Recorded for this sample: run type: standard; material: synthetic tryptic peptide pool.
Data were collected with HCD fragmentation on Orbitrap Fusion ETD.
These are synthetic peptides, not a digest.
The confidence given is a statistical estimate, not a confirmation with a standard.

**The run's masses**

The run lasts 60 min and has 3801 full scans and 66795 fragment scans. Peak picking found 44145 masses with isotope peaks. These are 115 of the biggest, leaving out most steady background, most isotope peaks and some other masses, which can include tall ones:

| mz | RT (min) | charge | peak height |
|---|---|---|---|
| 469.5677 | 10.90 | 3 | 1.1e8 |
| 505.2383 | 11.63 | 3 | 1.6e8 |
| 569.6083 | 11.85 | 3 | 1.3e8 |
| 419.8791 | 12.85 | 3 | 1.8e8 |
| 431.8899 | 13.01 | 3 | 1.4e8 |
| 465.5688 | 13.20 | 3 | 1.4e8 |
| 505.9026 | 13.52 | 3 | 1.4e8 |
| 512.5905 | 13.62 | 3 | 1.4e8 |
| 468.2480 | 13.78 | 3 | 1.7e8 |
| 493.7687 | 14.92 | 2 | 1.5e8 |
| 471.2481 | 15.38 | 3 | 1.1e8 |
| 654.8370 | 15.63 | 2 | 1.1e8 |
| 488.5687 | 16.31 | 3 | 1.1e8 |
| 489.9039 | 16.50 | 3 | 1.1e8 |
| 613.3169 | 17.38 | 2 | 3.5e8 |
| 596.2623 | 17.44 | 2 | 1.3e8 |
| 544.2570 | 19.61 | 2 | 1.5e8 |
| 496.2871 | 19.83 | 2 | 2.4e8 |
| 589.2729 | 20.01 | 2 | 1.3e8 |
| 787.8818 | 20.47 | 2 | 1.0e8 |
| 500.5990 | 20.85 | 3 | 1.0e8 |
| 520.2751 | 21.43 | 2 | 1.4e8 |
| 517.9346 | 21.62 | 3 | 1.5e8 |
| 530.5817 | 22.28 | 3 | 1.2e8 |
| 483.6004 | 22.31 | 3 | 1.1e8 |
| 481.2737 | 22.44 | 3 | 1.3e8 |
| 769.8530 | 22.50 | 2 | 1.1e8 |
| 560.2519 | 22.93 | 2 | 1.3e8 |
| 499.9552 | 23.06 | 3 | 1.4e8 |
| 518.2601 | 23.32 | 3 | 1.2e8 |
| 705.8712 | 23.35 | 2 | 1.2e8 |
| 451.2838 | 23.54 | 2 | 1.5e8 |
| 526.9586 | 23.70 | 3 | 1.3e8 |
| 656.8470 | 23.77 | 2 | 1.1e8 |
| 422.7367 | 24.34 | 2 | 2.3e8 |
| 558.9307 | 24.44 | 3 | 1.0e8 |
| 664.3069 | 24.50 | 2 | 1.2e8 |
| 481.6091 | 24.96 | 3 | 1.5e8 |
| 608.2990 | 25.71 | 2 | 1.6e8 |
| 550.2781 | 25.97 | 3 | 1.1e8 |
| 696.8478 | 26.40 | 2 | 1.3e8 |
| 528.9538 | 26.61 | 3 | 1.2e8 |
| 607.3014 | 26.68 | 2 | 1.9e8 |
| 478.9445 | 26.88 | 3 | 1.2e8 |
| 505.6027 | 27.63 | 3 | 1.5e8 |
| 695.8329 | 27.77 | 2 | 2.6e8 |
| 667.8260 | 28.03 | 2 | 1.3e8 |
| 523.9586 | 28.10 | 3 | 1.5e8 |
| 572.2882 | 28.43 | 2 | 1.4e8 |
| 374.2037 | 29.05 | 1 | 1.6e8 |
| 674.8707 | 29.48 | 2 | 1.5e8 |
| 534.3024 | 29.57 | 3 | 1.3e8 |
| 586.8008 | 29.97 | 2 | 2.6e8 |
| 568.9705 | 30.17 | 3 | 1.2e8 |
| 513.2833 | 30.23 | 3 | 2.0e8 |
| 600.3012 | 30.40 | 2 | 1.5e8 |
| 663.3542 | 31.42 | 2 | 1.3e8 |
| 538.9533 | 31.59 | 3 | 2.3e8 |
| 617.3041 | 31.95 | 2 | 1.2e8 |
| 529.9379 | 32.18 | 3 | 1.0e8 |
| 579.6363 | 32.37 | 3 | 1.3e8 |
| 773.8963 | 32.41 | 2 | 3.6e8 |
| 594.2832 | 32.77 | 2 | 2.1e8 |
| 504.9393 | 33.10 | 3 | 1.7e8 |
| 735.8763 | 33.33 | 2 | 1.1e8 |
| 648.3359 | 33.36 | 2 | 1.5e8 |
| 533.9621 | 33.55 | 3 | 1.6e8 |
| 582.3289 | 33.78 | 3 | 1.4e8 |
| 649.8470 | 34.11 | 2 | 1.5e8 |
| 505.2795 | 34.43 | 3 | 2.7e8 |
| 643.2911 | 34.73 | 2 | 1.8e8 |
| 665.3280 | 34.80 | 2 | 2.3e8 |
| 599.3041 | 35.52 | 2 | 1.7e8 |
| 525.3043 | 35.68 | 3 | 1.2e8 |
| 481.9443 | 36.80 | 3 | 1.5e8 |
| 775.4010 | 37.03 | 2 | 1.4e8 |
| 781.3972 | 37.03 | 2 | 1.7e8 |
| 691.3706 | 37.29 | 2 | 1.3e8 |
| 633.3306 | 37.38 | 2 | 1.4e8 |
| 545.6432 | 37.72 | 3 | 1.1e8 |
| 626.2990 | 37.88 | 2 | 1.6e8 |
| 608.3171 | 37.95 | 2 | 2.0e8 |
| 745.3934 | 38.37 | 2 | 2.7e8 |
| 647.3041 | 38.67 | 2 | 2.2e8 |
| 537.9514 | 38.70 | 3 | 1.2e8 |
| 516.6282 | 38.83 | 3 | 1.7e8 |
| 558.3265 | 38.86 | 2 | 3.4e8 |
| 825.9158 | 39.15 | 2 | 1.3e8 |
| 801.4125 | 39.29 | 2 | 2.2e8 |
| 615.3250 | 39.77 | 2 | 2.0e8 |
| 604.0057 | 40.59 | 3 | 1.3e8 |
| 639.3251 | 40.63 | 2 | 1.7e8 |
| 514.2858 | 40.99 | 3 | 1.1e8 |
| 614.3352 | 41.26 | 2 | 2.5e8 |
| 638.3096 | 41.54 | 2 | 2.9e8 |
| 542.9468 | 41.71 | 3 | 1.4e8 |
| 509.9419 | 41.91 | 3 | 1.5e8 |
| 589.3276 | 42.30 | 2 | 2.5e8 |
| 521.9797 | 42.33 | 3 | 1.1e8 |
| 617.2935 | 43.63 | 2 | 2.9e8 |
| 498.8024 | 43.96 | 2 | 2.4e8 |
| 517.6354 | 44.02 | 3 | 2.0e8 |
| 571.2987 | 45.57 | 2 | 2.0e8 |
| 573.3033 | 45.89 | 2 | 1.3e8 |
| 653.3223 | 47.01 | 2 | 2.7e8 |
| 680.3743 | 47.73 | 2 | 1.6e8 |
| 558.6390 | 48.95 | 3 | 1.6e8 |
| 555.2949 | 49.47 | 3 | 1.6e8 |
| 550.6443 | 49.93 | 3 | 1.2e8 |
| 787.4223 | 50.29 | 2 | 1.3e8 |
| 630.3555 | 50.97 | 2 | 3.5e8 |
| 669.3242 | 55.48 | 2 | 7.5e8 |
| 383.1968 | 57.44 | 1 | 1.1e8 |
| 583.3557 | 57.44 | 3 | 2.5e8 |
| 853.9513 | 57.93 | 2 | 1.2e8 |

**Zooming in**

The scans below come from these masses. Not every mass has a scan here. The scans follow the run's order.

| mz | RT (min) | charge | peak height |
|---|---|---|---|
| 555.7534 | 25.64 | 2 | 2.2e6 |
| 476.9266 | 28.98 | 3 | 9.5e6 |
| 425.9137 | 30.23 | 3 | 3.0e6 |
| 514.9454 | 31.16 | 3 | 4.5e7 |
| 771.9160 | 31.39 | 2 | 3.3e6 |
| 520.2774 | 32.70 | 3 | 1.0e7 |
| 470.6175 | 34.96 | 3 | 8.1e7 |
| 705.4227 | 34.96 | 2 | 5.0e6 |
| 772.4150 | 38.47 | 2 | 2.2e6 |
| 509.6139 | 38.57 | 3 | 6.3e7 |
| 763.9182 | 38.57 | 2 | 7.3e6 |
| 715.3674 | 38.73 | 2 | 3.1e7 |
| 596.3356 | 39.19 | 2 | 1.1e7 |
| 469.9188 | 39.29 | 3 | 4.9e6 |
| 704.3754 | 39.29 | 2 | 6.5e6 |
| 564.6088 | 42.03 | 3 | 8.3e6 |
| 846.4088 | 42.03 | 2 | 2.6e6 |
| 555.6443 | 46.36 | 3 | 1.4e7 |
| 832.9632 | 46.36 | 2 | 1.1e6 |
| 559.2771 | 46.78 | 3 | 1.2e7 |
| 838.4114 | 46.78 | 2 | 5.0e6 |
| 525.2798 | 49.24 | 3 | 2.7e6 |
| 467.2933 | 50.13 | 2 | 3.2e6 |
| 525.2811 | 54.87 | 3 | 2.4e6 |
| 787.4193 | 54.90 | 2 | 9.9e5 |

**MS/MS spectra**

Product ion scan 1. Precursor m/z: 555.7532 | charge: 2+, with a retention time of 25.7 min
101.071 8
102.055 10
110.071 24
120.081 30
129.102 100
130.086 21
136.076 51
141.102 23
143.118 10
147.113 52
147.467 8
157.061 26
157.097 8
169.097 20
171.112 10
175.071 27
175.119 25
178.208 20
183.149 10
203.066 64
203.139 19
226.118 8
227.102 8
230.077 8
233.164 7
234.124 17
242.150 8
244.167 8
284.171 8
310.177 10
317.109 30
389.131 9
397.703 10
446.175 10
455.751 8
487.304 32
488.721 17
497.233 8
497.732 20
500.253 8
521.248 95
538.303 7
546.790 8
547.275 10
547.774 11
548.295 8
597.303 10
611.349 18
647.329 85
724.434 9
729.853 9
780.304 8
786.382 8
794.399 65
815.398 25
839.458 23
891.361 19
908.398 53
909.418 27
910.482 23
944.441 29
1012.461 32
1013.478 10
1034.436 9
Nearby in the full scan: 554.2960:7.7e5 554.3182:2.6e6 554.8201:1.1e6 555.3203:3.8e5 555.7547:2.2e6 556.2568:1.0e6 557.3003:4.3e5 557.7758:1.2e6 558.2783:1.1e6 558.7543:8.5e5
Annotated peaks:
  120.081 imm F
  175.071 a2
  203.066 b2
  203.139 y2
  242.150 y3-H2O
  317.109 b3
  397.703 y7 2+
  487.304 y5
  647.329 y6
  780.304 b6
  794.399 y7
Likeliest peptide: SDNFC(+57.02)RAGLA, probability 99%

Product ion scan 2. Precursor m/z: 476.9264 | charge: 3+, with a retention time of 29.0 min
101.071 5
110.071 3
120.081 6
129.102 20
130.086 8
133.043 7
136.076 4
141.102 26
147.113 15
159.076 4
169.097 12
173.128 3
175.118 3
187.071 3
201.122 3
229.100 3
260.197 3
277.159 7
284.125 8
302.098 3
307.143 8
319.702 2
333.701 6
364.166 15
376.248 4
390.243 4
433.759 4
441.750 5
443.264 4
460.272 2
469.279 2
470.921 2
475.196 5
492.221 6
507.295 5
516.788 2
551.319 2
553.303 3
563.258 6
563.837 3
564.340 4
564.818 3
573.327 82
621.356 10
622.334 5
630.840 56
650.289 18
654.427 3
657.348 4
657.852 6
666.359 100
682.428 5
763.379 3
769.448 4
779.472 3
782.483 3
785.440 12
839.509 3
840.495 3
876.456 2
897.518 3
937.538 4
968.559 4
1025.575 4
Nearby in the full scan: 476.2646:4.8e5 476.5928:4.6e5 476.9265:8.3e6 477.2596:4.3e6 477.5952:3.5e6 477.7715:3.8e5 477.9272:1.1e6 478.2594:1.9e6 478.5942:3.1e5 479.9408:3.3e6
Annotated peaks:
  101.071 imm Q
  129.102 y1-H2O
  130.086 y1-NH3
  133.043 imm C(cam)
  141.102 a2
  147.113 y1
  159.076 int SA
  169.097 b2
  173.128 int IS-CO
  187.071 int AD
  201.122 int IS
  277.159 b5 2+
  284.125 b3
  307.143 y2
  333.701 b6 2+
  364.166 y3
  390.243 b7 2+
  433.759 b8 2+
  460.272 b9-H2O 2+
  469.279 b9 2+
  470.921 prec-H2O 3+
  475.196 y4-NH3
  492.221 y4
  516.788 y9 2+
  553.303 b5
  563.258 y5
  564.818 y10-NH3 2+
  573.327 y10 2+
  622.334 y11-NH3 2+
  630.840 y11 2+
  650.289 y6
  657.348 y12-H2O 2+
  657.852 y12-NH3 2+
  666.359 y12 2+
  763.379 y7
  779.472 b7
  876.456 y8
  937.538 b9
Likeliest peptide: PADLRLISAQGC(+57.02)K, probability 99%

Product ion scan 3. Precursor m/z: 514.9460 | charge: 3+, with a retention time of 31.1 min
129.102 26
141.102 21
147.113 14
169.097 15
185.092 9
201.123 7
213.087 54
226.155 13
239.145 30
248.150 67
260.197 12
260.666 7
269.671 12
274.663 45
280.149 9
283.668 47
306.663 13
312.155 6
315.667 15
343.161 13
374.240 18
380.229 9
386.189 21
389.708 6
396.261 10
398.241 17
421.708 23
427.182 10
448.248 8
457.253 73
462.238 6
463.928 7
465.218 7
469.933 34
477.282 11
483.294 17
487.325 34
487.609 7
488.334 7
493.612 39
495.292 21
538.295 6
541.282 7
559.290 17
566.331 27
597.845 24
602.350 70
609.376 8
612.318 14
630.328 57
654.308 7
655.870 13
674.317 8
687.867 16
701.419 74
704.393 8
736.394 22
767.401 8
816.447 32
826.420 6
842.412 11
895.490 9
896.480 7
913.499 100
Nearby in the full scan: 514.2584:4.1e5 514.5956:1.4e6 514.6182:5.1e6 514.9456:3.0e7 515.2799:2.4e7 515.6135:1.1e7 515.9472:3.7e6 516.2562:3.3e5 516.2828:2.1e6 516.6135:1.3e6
Annotated peaks:
  129.102 y1-H2O
  141.102 a2
  147.113 y1
  169.097 b2
  185.092 int PD-CO
  213.087 int PD
  226.155 int PK
  260.197 y2
  306.663 b6-H2O 2+
  312.155 int PDV
  315.667 b6 2+
  343.161 int DLN
  374.240 y3
  396.261 b4
  421.708 b8 2+
  427.182 int PDVD
  448.248 y8-H2O 2+
  457.253 y8 2+
  462.238 b9-H2O 2+
  483.294 b5
  487.325 y4
  488.334 y4 isotope
  493.612 prec-CH4SO 3+
  559.290 int PKVSM(+15.99)
  566.331 b6-CH4SO
  602.350 y5
  612.318 b6-H2O
  630.328 b6
  654.308 int PDVDLN
  655.870 y12-CH4SO 2+
  687.867 y12 2+
  701.419 y6
  704.393 y13-CH4SO 2+
  736.394 y13 2+
  816.447 y7
  842.412 b8
  895.490 y8-H2O
  896.480 y8-NH3
  913.499 y8
Likeliest peptide: APKVSM(+15.99)PDVDLNLK, probability 99%

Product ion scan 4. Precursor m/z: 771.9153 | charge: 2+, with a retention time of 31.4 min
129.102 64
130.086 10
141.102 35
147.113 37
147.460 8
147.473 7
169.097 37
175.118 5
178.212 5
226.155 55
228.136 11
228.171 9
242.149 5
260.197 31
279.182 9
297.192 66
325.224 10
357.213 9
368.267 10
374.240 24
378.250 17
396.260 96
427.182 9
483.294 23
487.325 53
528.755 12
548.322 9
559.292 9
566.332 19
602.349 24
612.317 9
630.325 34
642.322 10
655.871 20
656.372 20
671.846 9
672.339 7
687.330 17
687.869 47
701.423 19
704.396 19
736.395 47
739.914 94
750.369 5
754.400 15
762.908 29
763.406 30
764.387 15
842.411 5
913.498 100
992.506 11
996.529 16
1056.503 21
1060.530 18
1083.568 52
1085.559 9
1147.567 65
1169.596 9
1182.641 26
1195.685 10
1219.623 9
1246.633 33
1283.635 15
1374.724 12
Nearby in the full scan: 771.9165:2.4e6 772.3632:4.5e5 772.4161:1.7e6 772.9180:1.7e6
Same neutral mass as scan 3, at another charge and at about the same time. Shared peaks include that scan's y2, y3, y4, y5, y6, y8, y12 2+ and y13 2+.
Annotated peaks:
  129.102 y1-H2O
  130.086 y1-NH3
  141.102 a2
  147.113 y1
  169.097 b2
  226.155 int PK
  228.136 int LN
  228.171 int KV
  260.197 y2
  279.182 b3-H2O
  297.192 b3
  325.224 int PKV
  357.213 y3-NH3
  368.267 a4
  374.240 y3
  378.250 b4-H2O
  396.260 b4
  427.182 int PDVD
  483.294 b5
  487.325 y4
  528.755 b10 2+
  559.292 int PKVSM(+15.99)
  566.332 b6-CH4SO
  602.349 y5
  612.317 b6-H2O
  630.325 b6
  642.322 b12 2+
  655.871 y12-CH4SO 2+
  656.372 y12-CH4SO 2+ isotope
  687.869 y12 2+
  701.423 y6
  704.396 y13-CH4SO 2+
  736.395 y13 2+
  739.914 prec-CH4SO 2+
  762.908 prec-H2O 2+
  763.406 prec-NH3 2+
  842.411 b8
  913.498 y8
  992.506 b10-CH4SO
  996.529 y9-CH4SO
  1056.503 b10
  1060.530 y9
  1083.568 y10-CH4SO
  1147.567 y10
  1169.596 b11
  1182.641 y11-CH4SO
  1219.623 b12-CH4SO
  1246.633 y11
  1283.635 b12
  1374.724 y12
Likeliest peptide: APKVSM(+15.99)PDVDLNLK, probability 99%

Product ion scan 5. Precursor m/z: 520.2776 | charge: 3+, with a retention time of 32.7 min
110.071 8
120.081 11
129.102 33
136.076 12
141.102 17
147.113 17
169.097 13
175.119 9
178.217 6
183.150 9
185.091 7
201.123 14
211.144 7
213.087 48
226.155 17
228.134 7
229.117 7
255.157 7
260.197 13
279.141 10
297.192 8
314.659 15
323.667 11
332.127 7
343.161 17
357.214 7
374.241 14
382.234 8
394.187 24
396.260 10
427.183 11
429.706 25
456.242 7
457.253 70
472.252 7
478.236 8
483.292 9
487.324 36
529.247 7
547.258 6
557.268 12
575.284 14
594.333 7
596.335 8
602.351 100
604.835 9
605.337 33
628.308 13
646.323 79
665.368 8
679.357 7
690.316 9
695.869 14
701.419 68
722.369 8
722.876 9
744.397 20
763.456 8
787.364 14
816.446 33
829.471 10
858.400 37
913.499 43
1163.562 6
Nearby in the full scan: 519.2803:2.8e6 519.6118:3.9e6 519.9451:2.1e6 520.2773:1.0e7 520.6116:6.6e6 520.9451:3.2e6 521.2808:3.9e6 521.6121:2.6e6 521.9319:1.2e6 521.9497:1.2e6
Compared with scan 3, this peptide measures about 15.99 Da heavier. The peaks in common include that scan's y2, y3, y4, y5, y6, y7, y8 and y8 2+. Moved by the same mass, divided by the ion's charge: scan 3's b6 to 646.323, b6 2+ to 323.667, b8 to 858.400, b8 2+ to 429.706, y12 2+ to 695.869.
Annotated peaks:
  129.102 y1-H2O
  141.102 a2
  147.113 y1
  169.097 b2
  185.091 int PD-CO
  201.123 int DL-CO
  213.087 int PD
  226.155 int PK
  228.134 int LN
  229.117 int DL
  260.197 y2
  297.192 b3
  314.659 b6-H2O 2+
  323.667 b6 2+
  343.161 int DLN
  357.214 y3-NH3
  374.241 y3
  396.260 b4
  427.183 int PDVD
  429.706 b8 2+
  456.242 int DLNL
  457.253 y8 2+
  478.236 int KVSM(+31.99)
  483.292 b5
  487.324 y4
  575.284 int PKVSM(+31.99)
  602.351 y5
  628.308 b6-H2O
  646.323 b6
  695.869 y12 2+
  701.419 y6
  744.397 y13 2+
  816.446 y7
  858.400 b8
  913.499 y8
  1163.562 y10
Likeliest peptide: APKVSM(+31.99)PDVDLNLK, probability 90%

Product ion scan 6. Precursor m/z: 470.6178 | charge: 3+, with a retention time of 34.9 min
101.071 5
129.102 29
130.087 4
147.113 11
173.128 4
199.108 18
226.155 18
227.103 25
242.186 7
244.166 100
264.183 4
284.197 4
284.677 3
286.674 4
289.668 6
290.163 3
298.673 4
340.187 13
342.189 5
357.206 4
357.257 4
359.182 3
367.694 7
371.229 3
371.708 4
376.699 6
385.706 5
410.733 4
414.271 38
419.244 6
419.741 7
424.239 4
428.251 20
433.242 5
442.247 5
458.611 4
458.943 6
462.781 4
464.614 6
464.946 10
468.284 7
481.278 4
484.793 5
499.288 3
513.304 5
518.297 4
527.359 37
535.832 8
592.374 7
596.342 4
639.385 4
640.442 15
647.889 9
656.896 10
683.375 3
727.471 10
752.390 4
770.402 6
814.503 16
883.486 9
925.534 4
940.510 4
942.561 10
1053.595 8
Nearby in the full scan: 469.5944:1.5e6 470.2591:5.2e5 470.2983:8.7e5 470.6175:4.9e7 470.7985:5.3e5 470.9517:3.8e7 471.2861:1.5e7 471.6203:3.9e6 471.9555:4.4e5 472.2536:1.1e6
Annotated peaks:
  101.071 imm Q
  129.102 y1-H2O
  130.087 y1-NH3
  147.113 y1
  199.108 a2
  226.155 y2-H2O
  227.103 b2
  242.186 int LK
  244.166 y2
  264.183 y5 2+
  284.197 int LLG
  289.668 b5-H2O 2+
  290.163 b5-NH3 2+
  298.673 b5 2+
  340.187 b3
  342.189 b6 2+
  371.229 int ELK
  376.699 b7-H2O 2+
  385.706 b7 2+
  414.271 y4
  433.242 b8-H2O 2+
  442.247 b8 2+
  462.781 y9-H2O 2+
  464.614 prec-H2O 3+
  464.946 prec-NH3 3+
  468.284 b4
  499.288 int ELKQ
  518.297 b10-H2O 2+
  527.359 y5
  535.832 y10 2+
  592.374 y11 2+
  596.342 b5
  640.442 y6
  647.889 y12-H2O 2+
  656.896 y12 2+
  683.375 b6
  727.471 y7
  752.390 b7-H2O
  770.402 b7
  814.503 y8
  883.486 b8
  925.534 y9-NH3
  942.561 y9
  1053.595 b10
Likeliest peptide: PELKQSSLLGLPK, probability 99%

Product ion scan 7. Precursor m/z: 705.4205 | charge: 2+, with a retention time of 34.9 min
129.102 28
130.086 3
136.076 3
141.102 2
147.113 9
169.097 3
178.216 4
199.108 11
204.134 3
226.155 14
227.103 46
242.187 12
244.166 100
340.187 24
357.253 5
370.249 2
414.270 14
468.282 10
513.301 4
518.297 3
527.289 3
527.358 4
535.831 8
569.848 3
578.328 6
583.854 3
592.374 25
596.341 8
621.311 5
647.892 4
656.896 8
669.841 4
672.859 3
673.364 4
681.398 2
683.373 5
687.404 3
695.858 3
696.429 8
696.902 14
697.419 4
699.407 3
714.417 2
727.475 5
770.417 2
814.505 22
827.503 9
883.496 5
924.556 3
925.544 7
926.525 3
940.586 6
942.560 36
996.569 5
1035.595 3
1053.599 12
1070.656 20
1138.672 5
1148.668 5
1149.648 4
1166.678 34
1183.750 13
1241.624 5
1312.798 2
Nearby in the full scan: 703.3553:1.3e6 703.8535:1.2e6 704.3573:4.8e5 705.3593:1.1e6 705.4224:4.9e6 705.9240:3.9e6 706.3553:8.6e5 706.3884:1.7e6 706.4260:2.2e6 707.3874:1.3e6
Same neutral mass as scan 6, at another charge and at about the same time. Shared peaks include scan 6's y4, y5, y7, y8, y9, y10 2+, y11 2+ and y12 2+.
Annotated peaks:
  129.102 y1-H2O
  130.086 y1-NH3
  147.113 y1
  199.108 a2
  226.155 y2-H2O
  227.103 b2
  242.187 int LK
  244.166 y2
  340.187 b3
  357.253 y3
  370.249 int LKQ
  414.270 y4
  468.282 b4
  518.297 b10-H2O 2+
  527.358 y5
  535.831 y10 2+
  578.328 b5-H2O
  592.374 y11 2+
  596.341 b5
  647.892 y12-H2O 2+
  656.896 y12 2+
  683.373 b6
  696.902 prec-NH3 2+
  727.475 y7
  814.505 y8
  883.496 b8
  924.556 y9-H2O
  925.544 y9-NH3
  942.560 y9
  996.569 b9
  1035.595 b10-H2O
  1053.599 b10
  1070.656 y10
  1138.672 a11
  1148.668 b11-H2O
  1149.648 b11-NH3
  1166.678 b11
  1183.750 y11
  1312.798 y12
Likeliest peptide: PELKQSSLLGLPK, probability 99%

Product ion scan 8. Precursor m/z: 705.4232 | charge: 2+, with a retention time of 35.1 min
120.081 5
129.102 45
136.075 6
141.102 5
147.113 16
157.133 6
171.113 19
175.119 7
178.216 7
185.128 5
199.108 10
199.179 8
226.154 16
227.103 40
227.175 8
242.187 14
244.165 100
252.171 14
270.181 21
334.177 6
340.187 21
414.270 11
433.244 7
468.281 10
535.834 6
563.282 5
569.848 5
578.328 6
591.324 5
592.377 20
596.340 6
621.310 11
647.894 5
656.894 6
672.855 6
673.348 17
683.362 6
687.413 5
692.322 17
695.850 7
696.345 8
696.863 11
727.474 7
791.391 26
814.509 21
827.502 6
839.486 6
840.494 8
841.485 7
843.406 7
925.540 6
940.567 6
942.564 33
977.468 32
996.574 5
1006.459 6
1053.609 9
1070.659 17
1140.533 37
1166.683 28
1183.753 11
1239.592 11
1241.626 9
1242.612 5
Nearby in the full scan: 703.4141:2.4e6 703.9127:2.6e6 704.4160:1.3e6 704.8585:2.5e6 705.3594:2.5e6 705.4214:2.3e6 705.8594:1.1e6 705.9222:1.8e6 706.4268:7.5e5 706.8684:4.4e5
The same neutral mass as scan 6, at another charge and at about the same time. Recurring here: scan 6's y2, y4, y7, y8, y9, y10 2+, y11 2+ and y12 2+.
Annotated peaks:
  129.102 y1-H2O
  147.113 y1
  171.113 int LG
  199.108 a2
  199.179 int LL-CO
  226.154 y2-H2O
  227.103 b2
  227.175 int LL
  242.187 int LK
  244.165 y2
  340.187 b3
  414.270 y4
  433.244 b8-H2O 2+
  468.281 b4
  535.834 y10 2+
  578.328 b5-H2O
  592.377 y11 2+
  596.340 b5
  647.894 y12-H2O 2+
  656.894 y12 2+
  683.362 b6
  727.474 y7
  814.509 y8
  925.540 y9-NH3
  942.564 y9
  996.574 b9
  1053.609 b10
  1070.659 y10
  1166.683 b11
  1183.753 y11
Likeliest peptide: PELKQSSLLGLPK, probability 99%

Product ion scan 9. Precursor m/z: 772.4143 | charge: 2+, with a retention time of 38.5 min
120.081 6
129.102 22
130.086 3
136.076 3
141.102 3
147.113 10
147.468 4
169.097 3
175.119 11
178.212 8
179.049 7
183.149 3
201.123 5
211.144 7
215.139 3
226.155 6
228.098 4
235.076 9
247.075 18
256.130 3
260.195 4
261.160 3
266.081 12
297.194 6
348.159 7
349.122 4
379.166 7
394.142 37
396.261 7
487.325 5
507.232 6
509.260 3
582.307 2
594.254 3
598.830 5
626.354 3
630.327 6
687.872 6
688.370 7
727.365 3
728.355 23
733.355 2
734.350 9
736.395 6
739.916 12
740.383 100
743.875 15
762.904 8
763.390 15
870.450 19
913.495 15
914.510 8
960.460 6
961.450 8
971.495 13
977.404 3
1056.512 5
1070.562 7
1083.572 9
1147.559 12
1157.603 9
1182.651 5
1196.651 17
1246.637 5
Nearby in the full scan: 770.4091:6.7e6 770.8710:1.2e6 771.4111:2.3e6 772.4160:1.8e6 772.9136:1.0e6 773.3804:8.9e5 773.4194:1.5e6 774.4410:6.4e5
Annotated peaks:
  129.102 y1-H2O
  130.086 y1-NH3
  141.102 a2
  147.113 y1
  169.097 b2
  260.195 y2
  297.194 b3
  396.261 b4
  487.325 y4
  630.327 b6
  687.872 y12 2+
  688.370 y12 2+ isotope
  736.395 y13 2+
  739.916 prec-CH4SO 2+
  762.904 prec-H2O 2+
  763.390 prec-NH3 2+
  913.495 y8
  914.510 y8 isotope
  1056.512 b10
  1083.572 y10-CH4SO
  1147.559 y10
  1182.651 y11-CH4SO
  1246.637 y11
Likeliest peptide: APKVSM(+15.99)PDVDLNLK at M+1, probability 99%

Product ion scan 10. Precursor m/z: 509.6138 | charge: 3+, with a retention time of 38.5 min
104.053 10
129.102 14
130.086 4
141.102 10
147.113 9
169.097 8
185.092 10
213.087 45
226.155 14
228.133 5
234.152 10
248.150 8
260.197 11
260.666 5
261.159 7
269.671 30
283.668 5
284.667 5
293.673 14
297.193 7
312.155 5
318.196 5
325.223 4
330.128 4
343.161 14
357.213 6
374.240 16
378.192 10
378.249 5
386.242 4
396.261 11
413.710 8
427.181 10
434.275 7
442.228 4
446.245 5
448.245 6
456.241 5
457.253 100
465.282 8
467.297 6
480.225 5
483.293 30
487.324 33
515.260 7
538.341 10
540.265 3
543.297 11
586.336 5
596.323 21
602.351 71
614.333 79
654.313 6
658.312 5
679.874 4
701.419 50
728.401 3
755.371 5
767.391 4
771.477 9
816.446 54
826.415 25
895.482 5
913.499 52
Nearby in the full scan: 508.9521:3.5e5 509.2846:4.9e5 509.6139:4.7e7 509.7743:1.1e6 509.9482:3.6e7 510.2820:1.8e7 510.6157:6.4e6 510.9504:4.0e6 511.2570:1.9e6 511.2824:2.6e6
Compared with scan 4, the neutral mass is about 16.00 Da lighter. Shared peaks include scan 4's b5, y1, y2, y3, y4, y5, y6 and y8. Moved by the same mass, divided by the ion's charge: scan 4's b6 to 614.333, b8 to 826.415, y12 2+ to 679.874, y13 2+ to 728.401.
Annotated peaks:
  104.053 imm M
  129.102 y1-H2O
  130.086 y1-NH3
  141.102 a2
  147.113 y1
  169.097 b2
  185.092 int PD-CO
  213.087 int PD
  226.155 int PK
  228.133 int LN
  260.197 y2
  297.193 b3
  312.155 int PDV
  325.223 int PKV
  330.128 int DVD
  343.161 int DLN
  357.213 y3-NH3
  374.240 y3
  378.249 b4-H2O
  396.261 b4
  413.710 b8 2+
  427.181 int PDVD
  442.228 int VDLN
  446.245 int KVSM
  448.245 y8-H2O 2+
  456.241 int DLNL
  457.253 y8 2+
  465.282 b5-H2O
  483.293 b5
  487.324 y4
  540.265 int PDVDL
  543.297 int PKVSM
  586.336 a6
  596.323 b6-H2O
  602.351 y5
  614.333 b6
  654.313 int PDVDLN
  679.874 y12 2+
  701.419 y6
  728.401 y13 2+
  816.446 y7
  826.415 b8
  895.482 y8-H2O
  913.499 y8
Likeliest peptide: APKVSMPDVDLNLK, probability 99%

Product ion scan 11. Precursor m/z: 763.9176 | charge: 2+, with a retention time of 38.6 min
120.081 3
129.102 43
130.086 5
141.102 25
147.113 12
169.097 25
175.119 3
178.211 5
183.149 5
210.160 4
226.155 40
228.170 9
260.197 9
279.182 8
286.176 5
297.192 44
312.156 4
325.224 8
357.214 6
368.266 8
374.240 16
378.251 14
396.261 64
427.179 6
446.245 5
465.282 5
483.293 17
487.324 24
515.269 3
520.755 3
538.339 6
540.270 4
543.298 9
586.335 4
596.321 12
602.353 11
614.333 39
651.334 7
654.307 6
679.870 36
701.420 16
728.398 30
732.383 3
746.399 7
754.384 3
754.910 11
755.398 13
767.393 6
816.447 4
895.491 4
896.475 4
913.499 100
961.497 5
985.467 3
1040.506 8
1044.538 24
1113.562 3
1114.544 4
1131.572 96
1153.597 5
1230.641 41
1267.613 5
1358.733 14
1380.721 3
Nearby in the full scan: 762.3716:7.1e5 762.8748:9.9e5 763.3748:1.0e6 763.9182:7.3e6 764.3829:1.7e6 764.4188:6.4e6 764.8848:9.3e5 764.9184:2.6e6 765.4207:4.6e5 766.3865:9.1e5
The same neutral mass as scan 10, in a different charge state and at about the same time. The peaks in common include that scan's y3, y4, y5, y6, y7, y8, y12 2+ and y13 2+.
Annotated peaks:
  129.102 y1-H2O
  130.086 y1-NH3
  141.102 a2
  147.113 y1
  169.097 b2
  226.155 int PK
  228.170 int KV
  260.197 y2
  279.182 b3-H2O
  297.192 b3
  312.156 int PDV
  325.224 int PKV
  357.214 y3-NH3
  368.266 a4
  374.240 y3
  378.251 b4-H2O
  396.261 b4
  427.179 int PDVD
  446.245 int KVSM
  465.282 b5-H2O
  483.293 b5
  487.324 y4
  520.755 b10 2+
  540.270 int PDVDL
  543.298 int PKVSM
  586.335 a6
  596.321 b6-H2O
  602.353 y5
  614.333 b6
  654.307 int PDVDLN
  679.870 y12 2+
  701.420 y6
  728.398 y13 2+
  754.910 prec-H2O 2+
  755.398 prec-NH3 2+
  816.447 y7
  895.491 y8-H2O
  896.475 y8-NH3
  913.499 y8
  1040.506 b10
  1044.538 y9
  1113.562 y10-H2O
  1114.544 y10-NH3
  1131.572 y10
  1153.597 b11
  1230.641 y11
  1358.733 y12
  1380.721 b13
Likeliest peptide: APKVSMPDVDLNLK, probability 99%

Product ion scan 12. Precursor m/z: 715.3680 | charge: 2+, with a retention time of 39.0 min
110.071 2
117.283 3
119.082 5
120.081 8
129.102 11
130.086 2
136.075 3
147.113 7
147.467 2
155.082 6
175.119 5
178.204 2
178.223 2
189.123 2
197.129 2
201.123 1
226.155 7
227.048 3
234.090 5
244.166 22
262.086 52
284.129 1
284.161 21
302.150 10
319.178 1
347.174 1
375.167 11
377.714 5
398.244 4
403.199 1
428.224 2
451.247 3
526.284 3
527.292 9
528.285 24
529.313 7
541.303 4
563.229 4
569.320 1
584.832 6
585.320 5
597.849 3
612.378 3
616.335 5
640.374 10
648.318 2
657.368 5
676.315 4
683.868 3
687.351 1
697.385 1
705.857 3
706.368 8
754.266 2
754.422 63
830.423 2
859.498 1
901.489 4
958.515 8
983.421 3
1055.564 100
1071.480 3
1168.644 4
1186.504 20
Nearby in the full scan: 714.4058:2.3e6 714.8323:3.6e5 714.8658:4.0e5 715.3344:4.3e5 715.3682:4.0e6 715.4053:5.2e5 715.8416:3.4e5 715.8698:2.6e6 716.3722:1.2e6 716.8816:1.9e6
Annotated peaks:
  120.081 imm F
  155.082 int PG
  175.119 y1
  234.090 a2
  262.086 b2
  302.150 int PGF
  347.174 a3
  375.167 b3
  377.714 y8 2+
  451.247 y9 2+
  528.285 y11 2+
  529.313 y5
  584.832 y12 2+
  648.318 a6
  657.368 y7
  676.315 b6
  706.368 prec-H2O 2+
  754.422 y8
  901.489 y9
  958.515 y10
  1055.564 y11
  1168.644 y12
Likeliest peptide: TC(+57.02)IPGFPGAPSAVR, probability 99%

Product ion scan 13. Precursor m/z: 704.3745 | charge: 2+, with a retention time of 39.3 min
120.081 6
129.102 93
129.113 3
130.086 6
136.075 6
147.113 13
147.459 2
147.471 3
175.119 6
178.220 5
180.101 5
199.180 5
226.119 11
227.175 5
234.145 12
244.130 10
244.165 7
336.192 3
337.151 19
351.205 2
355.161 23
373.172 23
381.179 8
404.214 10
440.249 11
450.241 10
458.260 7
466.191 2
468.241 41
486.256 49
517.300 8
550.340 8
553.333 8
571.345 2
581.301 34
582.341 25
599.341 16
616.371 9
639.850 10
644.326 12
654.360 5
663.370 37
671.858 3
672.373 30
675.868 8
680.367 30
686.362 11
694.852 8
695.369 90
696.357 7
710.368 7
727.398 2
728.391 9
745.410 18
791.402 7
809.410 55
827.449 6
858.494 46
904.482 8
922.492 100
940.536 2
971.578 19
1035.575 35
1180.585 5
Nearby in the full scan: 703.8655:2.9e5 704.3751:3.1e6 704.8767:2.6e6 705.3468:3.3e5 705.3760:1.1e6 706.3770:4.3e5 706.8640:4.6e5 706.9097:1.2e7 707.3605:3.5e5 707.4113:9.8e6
Annotated peaks:
  129.102 y1-H2O
  130.086 y1-NH3
  147.113 y1
  199.180 int IL-CO
  227.175 int IL
  234.145 y2
  244.130 int DK
  355.161 b3-H2O
  373.172 b3
  381.179 y3
  404.214 y4-CH4SO
  458.260 a4
  468.241 b4-H2O
  486.256 b4
  517.300 y5-CH4SO
  550.340 y10-CH4SO 2+
  571.345 a5
  581.301 y5
  582.341 y10 2+
  599.341 b5
  616.371 y6-CH4SO
  639.850 y11 2+
  672.373 prec-CH4SO 2+
  680.367 y6
  695.369 prec-H2O 2+
  710.368 b6-H2O
  728.391 b6
  745.410 y7-CH4SO
  791.402 y7-H2O
  809.410 y7
  827.449 b7
  858.494 y8-CH4SO
  904.482 y8-H2O
  922.492 y8
  940.536 b8
  971.578 y9-CH4SO
  1035.575 y9
Likeliest peptide: EDKILEVLSM(+15.99)SK, probability 99%

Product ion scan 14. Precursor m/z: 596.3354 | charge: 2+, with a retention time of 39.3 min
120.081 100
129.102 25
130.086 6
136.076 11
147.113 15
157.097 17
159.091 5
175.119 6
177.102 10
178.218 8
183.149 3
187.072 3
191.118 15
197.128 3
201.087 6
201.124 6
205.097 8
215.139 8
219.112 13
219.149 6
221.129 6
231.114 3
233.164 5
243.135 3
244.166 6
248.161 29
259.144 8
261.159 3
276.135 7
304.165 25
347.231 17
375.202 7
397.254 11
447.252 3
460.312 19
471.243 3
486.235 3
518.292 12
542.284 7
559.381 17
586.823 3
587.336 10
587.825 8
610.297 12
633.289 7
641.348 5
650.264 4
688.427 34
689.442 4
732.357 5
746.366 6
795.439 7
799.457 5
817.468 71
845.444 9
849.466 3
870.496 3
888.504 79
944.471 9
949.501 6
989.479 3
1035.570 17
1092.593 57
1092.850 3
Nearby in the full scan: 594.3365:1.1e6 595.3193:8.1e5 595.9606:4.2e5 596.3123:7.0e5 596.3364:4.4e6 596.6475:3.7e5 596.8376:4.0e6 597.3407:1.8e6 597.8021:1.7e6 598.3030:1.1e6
Annotated peaks:
  120.081 imm F
  129.102 a2
  130.086 y1-NH3
  147.113 y1
  157.097 b2
  177.102 int GF-CO
  191.118 int FA-CO
  201.087 int AE
  201.124 int VT
  205.097 int GF
  219.112 int FA
  248.161 y2
  276.135 int GFA
  304.165 b3
  347.231 y3
  375.202 b4
  460.312 y4
  471.243 int EEVL
  486.235 b5-H2O
  518.292 y9 2+
  559.381 y5
  587.336 prec-H2O 2+
  587.825 prec-NH3 2+
  633.289 b6
  688.427 y6
  732.357 b7
  799.457 y7-H2O
  817.468 y7
  845.444 b8
  870.496 y8-H2O
  888.504 y8
  1035.570 y9
  1092.593 y10
Likeliest peptide: VGFAEEVLVTK, probability 99%

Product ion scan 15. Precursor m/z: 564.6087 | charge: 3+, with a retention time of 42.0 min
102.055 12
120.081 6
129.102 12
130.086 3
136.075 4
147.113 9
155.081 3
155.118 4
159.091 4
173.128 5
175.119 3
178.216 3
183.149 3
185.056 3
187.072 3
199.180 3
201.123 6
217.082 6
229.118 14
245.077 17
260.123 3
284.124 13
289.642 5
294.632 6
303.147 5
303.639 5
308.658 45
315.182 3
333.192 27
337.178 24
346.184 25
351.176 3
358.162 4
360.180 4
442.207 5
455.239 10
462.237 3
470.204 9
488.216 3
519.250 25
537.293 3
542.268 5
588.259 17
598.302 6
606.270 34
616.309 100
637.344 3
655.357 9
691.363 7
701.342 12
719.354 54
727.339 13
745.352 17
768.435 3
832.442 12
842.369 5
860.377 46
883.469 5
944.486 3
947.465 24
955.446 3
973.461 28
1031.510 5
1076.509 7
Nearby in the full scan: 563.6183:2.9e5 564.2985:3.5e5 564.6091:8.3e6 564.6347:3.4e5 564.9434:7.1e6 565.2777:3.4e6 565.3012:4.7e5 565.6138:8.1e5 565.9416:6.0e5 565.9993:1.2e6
Annotated peaks:
  102.055 imm E
  129.102 y1-H2O
  130.086 y1-NH3
  147.113 y1
  155.081 int PG
  159.091 imm W
  173.128 int SI-CO
  187.072 int GE
  201.123 int SI
  217.082 int DE-CO
  229.118 int LD
  245.077 int DE
  260.123 b4 2+
  284.124 int EPG
  294.632 b5-H2O 2+
  303.639 b5 2+
  308.658 y5 2+
  315.182 y2-H2O
  333.192 y2
  351.176 b6-H2O 2+
  358.162 int LDE
  360.180 b6 2+
  455.239 b4-CH4SO
  462.237 y3
  470.204 int PGEW
  542.268 b5-CH4SO
  588.259 b5-H2O
  598.302 y5-H2O
  606.270 b5
  616.309 y5
  655.357 b6-CH4SO
  691.363 a6
  701.342 b6-H2O
  719.354 b6
  727.339 y6-H2O
  745.352 y6
  768.435 b7-CH4SO
  832.442 b7
  842.369 y7-H2O
  860.377 y7
  883.469 b8-CH4SO
  947.465 b8
  955.446 y8-H2O
  973.461 y8
  1076.509 b9
Likeliest peptide: KGWM(+15.99)SILDEPGEWK, probability 98%

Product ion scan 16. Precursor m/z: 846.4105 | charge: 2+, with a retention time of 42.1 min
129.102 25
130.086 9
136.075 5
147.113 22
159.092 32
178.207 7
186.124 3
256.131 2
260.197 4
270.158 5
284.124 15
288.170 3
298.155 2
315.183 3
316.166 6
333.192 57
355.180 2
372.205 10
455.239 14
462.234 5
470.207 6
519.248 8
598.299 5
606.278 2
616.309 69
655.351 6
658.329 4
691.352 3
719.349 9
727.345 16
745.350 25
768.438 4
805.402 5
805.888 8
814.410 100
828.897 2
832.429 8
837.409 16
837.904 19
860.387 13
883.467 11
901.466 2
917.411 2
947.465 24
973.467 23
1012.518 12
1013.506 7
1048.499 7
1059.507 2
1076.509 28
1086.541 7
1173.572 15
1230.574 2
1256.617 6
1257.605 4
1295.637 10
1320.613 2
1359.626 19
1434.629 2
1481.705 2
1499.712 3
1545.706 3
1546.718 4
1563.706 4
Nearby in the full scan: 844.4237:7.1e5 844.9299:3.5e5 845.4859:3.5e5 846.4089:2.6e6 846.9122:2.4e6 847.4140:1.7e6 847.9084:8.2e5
Same neutral mass as scan 15, at another charge and at about the same time. Shared peaks include scan 15's b9, y1, y2, y3, y5, y6, y7 and y8.
Annotated peaks:
  129.102 y1-H2O
  130.086 y1-NH3
  147.113 y1
  159.092 imm W
  186.124 b2
  284.124 int EPG
  315.183 y2-H2O
  316.166 y2-NH3
  333.192 y2
  355.180 b3-NH3
  372.205 b3
  455.239 b4-CH4SO
  462.234 y3
  470.207 int PGEW
  519.248 b4
  598.299 y5-H2O
  606.278 b5
  616.309 y5
  655.351 b6-CH4SO
  691.352 a6
  719.349 b6
  727.345 y6-H2O
  745.350 y6
  768.438 b7-CH4SO
  814.410 b7-H2O
  832.429 b7
  837.409 prec-H2O 2+
  837.904 prec-NH3 2+
  860.387 y7
  883.467 b8-CH4SO
  947.465 b8
  973.467 y8
  1012.518 b9-CH4SO
  1013.506 b9-CH4SO isotope
  1048.499 a9
  1076.509 b9
  1086.541 y9
  1173.572 b10
  1230.574 b11
  1256.617 y11-CH4SO
  1257.605 y11-CH4SO isotope
  1295.637 b12-CH4SO
  1320.613 y11
  1359.626 b12
  1481.705 b13-CH4SO
  1499.712 y13-CH4SO
  1545.706 b13
  1546.718 y13-NH3
  1563.706 y13
Likeliest peptide: KGWM(+15.99)SILDEPGEWK, probability 99%

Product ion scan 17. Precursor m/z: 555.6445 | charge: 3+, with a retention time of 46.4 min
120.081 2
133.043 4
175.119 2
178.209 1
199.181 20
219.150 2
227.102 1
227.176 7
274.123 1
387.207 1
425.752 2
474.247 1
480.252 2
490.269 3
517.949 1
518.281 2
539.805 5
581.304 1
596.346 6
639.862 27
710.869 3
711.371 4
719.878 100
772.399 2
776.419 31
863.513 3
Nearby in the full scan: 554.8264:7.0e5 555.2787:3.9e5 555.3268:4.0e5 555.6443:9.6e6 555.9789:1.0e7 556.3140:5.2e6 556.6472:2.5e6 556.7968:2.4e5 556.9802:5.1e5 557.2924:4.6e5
Annotated peaks:
  133.043 imm C(cam)
  175.119 y1
  199.181 a2
  227.176 b2
  274.123 int LC(+57.02)
  387.207 b3
  425.752 y7 2+
  480.252 y12 3+
  490.269 y8 2+
  517.949 y13 3+
  518.281 y13 3+ isotope
  539.805 y9 2+
  581.304 y5
  596.346 y10 2+
  639.862 y11 2+
  710.869 y12-H2O 2+
  711.371 y12-NH3 2+
  719.878 y12 2+
  776.419 y13 2+
Likeliest peptide: ILC(+57.02)SLVERISGYVR, probability 99%

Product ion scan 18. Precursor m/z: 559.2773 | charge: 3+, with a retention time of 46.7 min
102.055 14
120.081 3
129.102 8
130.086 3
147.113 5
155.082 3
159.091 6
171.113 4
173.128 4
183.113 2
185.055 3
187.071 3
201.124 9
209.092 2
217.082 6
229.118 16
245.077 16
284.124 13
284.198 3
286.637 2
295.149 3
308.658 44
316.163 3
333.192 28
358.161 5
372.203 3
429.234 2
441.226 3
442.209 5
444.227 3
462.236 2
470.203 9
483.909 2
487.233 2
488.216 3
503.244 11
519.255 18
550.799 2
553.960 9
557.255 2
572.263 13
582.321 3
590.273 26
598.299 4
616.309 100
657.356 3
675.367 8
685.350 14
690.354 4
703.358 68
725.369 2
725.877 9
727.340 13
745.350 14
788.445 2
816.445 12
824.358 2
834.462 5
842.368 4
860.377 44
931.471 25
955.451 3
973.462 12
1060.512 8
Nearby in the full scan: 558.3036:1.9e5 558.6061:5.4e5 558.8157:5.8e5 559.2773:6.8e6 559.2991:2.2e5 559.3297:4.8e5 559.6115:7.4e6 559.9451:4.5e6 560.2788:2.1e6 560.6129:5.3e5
Against scan 15, the neutral mass is about 15.99 Da lighter. The peaks in common include scan 15's y1, y2, y3, y5, y5 2+, y6, y7 and y8. Moved by the same mass: scan 15's b5 to 590.273, b6 to 703.358, b7 to 816.445, b8 to 931.471, b9 to 1060.512.
Annotated peaks:
  102.055 imm E
  129.102 y1-H2O
  130.086 y1-NH3
  147.113 y1
  155.082 int PG
  159.091 imm W
  173.128 int SI-CO
  183.113 int SI-H2O
  187.071 int GE
  201.124 int SI
  217.082 int DE-CO
  229.118 int LD
  245.077 int DE
  284.124 int EPG
  286.637 b5-H2O 2+
  308.658 y5 2+
  316.163 y2-NH3
  333.192 y2
  358.161 int LDE
  372.203 b3
  429.234 int SILD
  444.227 y3-H2O
  462.236 y3
  470.203 int PGEW
  487.233 y8 2+
  503.244 b4
  519.255 y4
  572.263 b5-H2O
  590.273 b5
  598.299 y5-H2O
  616.309 y5
  675.367 a6
  685.350 b6-H2O
  703.358 b6
  727.340 y6-H2O
  745.350 y6
  788.445 a7
  816.445 b7
  842.368 y7-H2O
  860.377 y7
  931.471 b8
  955.451 y8-H2O
  973.462 y8
  1060.512 b9
Likeliest peptide: KGWMSILDEPGEWK, probability 99%

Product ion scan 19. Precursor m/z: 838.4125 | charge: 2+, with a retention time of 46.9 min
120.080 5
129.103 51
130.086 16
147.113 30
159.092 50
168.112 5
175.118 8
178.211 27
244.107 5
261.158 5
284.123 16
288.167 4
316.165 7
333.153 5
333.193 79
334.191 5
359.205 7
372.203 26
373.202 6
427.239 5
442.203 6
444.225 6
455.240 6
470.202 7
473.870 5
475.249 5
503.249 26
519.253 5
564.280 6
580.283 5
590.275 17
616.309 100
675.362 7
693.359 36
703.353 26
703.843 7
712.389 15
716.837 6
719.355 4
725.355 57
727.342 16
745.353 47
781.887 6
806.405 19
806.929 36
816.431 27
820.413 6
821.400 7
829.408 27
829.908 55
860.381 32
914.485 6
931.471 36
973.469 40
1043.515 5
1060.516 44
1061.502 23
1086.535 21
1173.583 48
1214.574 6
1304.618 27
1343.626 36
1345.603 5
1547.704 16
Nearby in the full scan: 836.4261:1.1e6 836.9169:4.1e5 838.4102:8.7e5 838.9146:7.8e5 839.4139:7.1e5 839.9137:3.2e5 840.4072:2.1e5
The same neutral mass as scan 18, in a different charge state and at about the same time. Shared peaks include scan 18's b9, y1, y2, y4, y5, y6, y7 and y8.
Annotated peaks:
  129.103 y1-H2O
  130.086 y1-NH3
  147.113 y1
  159.092 imm W
  168.112 b2-H2O
  244.107 int GW
  284.123 int EPG
  316.165 y2-NH3
  333.193 y2
  334.191 y2 isotope
  372.203 b3
  373.202 b3 isotope
  444.225 y3-H2O
  470.202 int PGEW
  475.249 a4
  503.249 b4
  519.253 y4
  590.275 b5
  616.309 y5
  675.362 a6
  703.353 b6
  727.342 y6-H2O
  745.353 y6
  816.431 b7
  829.408 prec-H2O 2+
  829.908 prec-NH3 2+
  860.381 y7
  931.471 b8
  973.469 y8
  1060.516 b9
  1061.502 b9 isotope
  1086.535 y9
  1173.583 y10
  1214.574 b11
  1304.618 y11
  1343.626 b12
  1547.704 y13
Likeliest peptide: KGWMSILDEPGEWK, probability 99%

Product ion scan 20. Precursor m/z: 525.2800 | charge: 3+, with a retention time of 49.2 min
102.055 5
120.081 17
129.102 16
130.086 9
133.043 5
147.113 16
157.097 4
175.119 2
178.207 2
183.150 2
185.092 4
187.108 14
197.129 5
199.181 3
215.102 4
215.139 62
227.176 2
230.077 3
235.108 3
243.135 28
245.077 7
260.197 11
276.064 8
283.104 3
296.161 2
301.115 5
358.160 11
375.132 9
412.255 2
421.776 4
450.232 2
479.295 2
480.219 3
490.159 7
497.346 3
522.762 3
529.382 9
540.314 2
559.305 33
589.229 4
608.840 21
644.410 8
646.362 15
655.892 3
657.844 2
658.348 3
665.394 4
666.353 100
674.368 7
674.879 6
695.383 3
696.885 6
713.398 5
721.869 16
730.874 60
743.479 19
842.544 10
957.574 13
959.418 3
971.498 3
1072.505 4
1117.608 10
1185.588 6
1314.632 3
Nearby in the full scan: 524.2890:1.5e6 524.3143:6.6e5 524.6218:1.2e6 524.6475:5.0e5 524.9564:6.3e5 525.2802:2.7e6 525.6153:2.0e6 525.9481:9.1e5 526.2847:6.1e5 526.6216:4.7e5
Annotated peaks:
  102.055 a1
  129.102 y1-H2O
  130.086 y1-NH3
  133.043 imm C(cam)
  147.113 y1
  245.077 b2
  260.197 y2
  358.160 b3
  375.132 int VC(+57.02)D
  421.776 y7 2+
  479.295 y8 2+
  529.382 y4
  559.305 y9 2+
  608.840 y10 2+
  644.410 y5
  743.479 y6
  842.544 y7
  957.574 y8
  1117.608 y9
  1314.632 b11
Likeliest peptide: EDLVC(+57.02)DVVDRILK, probability 99%

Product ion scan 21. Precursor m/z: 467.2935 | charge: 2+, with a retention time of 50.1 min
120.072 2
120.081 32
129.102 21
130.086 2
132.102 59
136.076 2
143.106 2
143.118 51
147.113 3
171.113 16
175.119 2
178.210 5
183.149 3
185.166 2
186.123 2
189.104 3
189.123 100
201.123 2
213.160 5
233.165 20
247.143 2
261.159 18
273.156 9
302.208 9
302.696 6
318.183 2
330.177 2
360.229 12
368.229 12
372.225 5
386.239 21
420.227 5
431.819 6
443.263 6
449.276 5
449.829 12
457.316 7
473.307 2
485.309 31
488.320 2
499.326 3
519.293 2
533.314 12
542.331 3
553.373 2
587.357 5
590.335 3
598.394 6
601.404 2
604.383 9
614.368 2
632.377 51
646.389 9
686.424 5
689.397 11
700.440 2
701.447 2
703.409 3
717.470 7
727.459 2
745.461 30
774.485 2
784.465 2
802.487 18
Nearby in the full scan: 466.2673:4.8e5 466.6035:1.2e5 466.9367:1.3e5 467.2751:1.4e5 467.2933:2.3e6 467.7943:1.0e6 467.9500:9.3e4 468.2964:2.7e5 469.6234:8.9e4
Annotated peaks:
  120.081 imm F
  132.102 y1
  171.113 y2-H2O
  185.166 int LV-CO
  186.123 int GK
  189.123 y2
  213.160 int LV
  233.165 int FL-CO
  247.143 int VF
  261.159 int FL
  273.156 b3
  302.208 y3
  318.183 int FLG
  360.229 int LVF
  368.229 b4-H2O
  386.239 b4
  449.276 y4
  457.316 a5
  473.307 int LVFL
  485.309 b5
  488.320 int KLVF
  604.383 a6
  614.368 b6-H2O
  632.377 b6
  717.470 a7
  745.461 b7
  774.485 a8
  784.465 b8-H2O
  802.487 b8
Likeliest peptide: SGKLVFLGL, probability 99%

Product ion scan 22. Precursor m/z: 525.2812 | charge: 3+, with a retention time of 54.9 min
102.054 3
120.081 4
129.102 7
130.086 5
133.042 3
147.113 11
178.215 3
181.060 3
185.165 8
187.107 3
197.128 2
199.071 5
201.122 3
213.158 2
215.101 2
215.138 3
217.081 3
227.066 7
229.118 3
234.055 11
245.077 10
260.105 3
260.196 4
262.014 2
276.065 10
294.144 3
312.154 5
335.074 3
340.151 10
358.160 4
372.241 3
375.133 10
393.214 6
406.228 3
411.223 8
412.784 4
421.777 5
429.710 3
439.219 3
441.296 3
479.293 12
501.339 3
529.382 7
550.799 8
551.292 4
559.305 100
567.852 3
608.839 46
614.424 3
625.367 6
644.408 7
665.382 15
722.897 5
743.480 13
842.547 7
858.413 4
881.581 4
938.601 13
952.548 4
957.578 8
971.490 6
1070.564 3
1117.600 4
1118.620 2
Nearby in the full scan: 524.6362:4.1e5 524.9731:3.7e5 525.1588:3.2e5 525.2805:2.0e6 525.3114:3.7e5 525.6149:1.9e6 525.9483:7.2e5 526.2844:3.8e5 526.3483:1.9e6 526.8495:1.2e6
Same precursor as scan 20, but 6 min later. Shared peaks include that scan's y6, y7, y7 2+, y8, y8 2+, y9, y9 2+ and y10 2+.
Annotated peaks:
  102.054 a1
  129.102 y1-H2O
  130.086 y1-NH3
  133.042 imm C(cam)
  147.113 y1
  185.165 int LV-CO
  187.107 int DV-CO
  201.122 int DL-CO
  213.158 int LV
  215.101 int DV
  217.081 a2
  227.066 b2-H2O
  229.118 int DL
  245.077 b2
  260.105 int VC(+57.02)
  260.196 y2
  276.065 int C(+57.02)D
  340.151 b3-H2O
  358.160 b3
  372.241 y6 2+
  375.133 int VC(+57.02)D
  406.228 y10 3+
  421.777 y7 2+
  439.219 b4-H2O
  479.293 y8 2+
  529.382 y4
  559.305 y9 2+
  608.839 y10 2+
  644.408 y5
  665.382 y11 2+
  722.897 y12 2+
  743.480 y6
  842.547 y7
  957.578 y8
  1117.600 y9
  1118.620 y9 isotope
Likeliest peptide: EDLVC(+57.02)DVVDRILK, probability 99%

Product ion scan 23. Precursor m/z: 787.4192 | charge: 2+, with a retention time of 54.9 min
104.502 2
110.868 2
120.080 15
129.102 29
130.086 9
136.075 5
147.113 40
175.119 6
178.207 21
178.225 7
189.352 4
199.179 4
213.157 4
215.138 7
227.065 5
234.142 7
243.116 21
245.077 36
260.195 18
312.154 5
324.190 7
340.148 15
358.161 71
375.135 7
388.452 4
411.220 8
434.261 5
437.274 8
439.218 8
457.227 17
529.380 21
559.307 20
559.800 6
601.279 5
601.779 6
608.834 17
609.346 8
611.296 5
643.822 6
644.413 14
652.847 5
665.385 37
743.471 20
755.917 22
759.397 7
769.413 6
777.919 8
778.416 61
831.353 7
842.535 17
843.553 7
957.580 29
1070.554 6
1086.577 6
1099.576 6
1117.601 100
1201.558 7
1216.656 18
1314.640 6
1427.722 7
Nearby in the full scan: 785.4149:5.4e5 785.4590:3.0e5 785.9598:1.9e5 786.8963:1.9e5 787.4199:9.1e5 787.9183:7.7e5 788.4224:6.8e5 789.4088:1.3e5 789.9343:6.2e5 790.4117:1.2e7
Same neutral mass as scan 22, at another charge and at about the same time. Shared peaks include scan 22's y5, y6, y7, y8, y9, y9 2+, y10 2+ and y11 2+.
Annotated peaks:
  129.102 y1-H2O
  130.086 y1-NH3
  147.113 y1
  213.157 int LV
  227.065 b2-H2O
  245.077 b2
  260.195 y2
  340.148 b3-H2O
  358.161 b3
  375.135 int VC(+57.02)D
  439.218 b4-H2O
  457.227 b4
  529.380 y4
  559.307 y9 2+
  559.800 y9 2+ isotope
  601.279 b10 2+
  601.779 b10 2+ isotope
  608.834 y10 2+
  609.346 y10 2+ isotope
  644.413 y5
  665.385 y11 2+
  743.471 y6
  778.416 prec-H2O 2+
  831.353 b7
  842.535 y7
  843.553 y7 isotope
  957.580 y8
  1099.576 y9-H2O
  1117.601 y9
  1201.558 b10
  1216.656 y10
  1314.640 b11
  1427.722 b12
Likeliest peptide: EDLVC(+57.02)DVVDRILK, probability 99%

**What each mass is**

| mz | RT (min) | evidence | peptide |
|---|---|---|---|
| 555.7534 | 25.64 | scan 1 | SDNFC(+57.02)RAGLA |
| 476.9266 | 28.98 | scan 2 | PADLRLISAQGC(+57.02)K |
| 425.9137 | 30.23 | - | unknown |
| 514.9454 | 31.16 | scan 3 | APKVSM(+15.99)PDVDLNLK |
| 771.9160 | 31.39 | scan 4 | APKVSM(+15.99)PDVDLNLK |
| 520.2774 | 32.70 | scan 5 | APKVSM(+31.99)PDVDLNLK |
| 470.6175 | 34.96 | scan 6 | PELKQSSLLGLPK |
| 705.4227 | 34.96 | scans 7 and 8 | PELKQSSLLGLPK |
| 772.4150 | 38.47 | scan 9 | APKVSM(+15.99)PDVDLNLK at M+1 |
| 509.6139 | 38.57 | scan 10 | APKVSMPDVDLNLK |
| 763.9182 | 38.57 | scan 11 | APKVSMPDVDLNLK |
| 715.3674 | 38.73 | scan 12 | TC(+57.02)IPGFPGAPSAVR |
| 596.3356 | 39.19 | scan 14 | VGFAEEVLVTK |
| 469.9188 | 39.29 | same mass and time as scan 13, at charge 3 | EDKILEVLSM(+15.99)SK |
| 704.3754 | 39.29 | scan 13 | EDKILEVLSM(+15.99)SK |
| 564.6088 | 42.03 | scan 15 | KGWM(+15.99)SILDEPGEWK |
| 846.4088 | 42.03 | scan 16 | KGWM(+15.99)SILDEPGEWK |
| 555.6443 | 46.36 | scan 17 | ILC(+57.02)SLVERISGYVR |
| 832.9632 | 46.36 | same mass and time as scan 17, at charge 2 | ILC(+57.02)SLVERISGYVR |
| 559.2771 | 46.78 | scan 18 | KGWMSILDEPGEWK |
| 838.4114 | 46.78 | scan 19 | KGWMSILDEPGEWK |
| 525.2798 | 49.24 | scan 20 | EDLVC(+57.02)DVVDRILK |
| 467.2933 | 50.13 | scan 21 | SGKLVFLGL |
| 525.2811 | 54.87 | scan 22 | EDLVC(+57.02)DVVDRILK |
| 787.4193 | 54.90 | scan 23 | EDLVC(+57.02)DVVDRILK |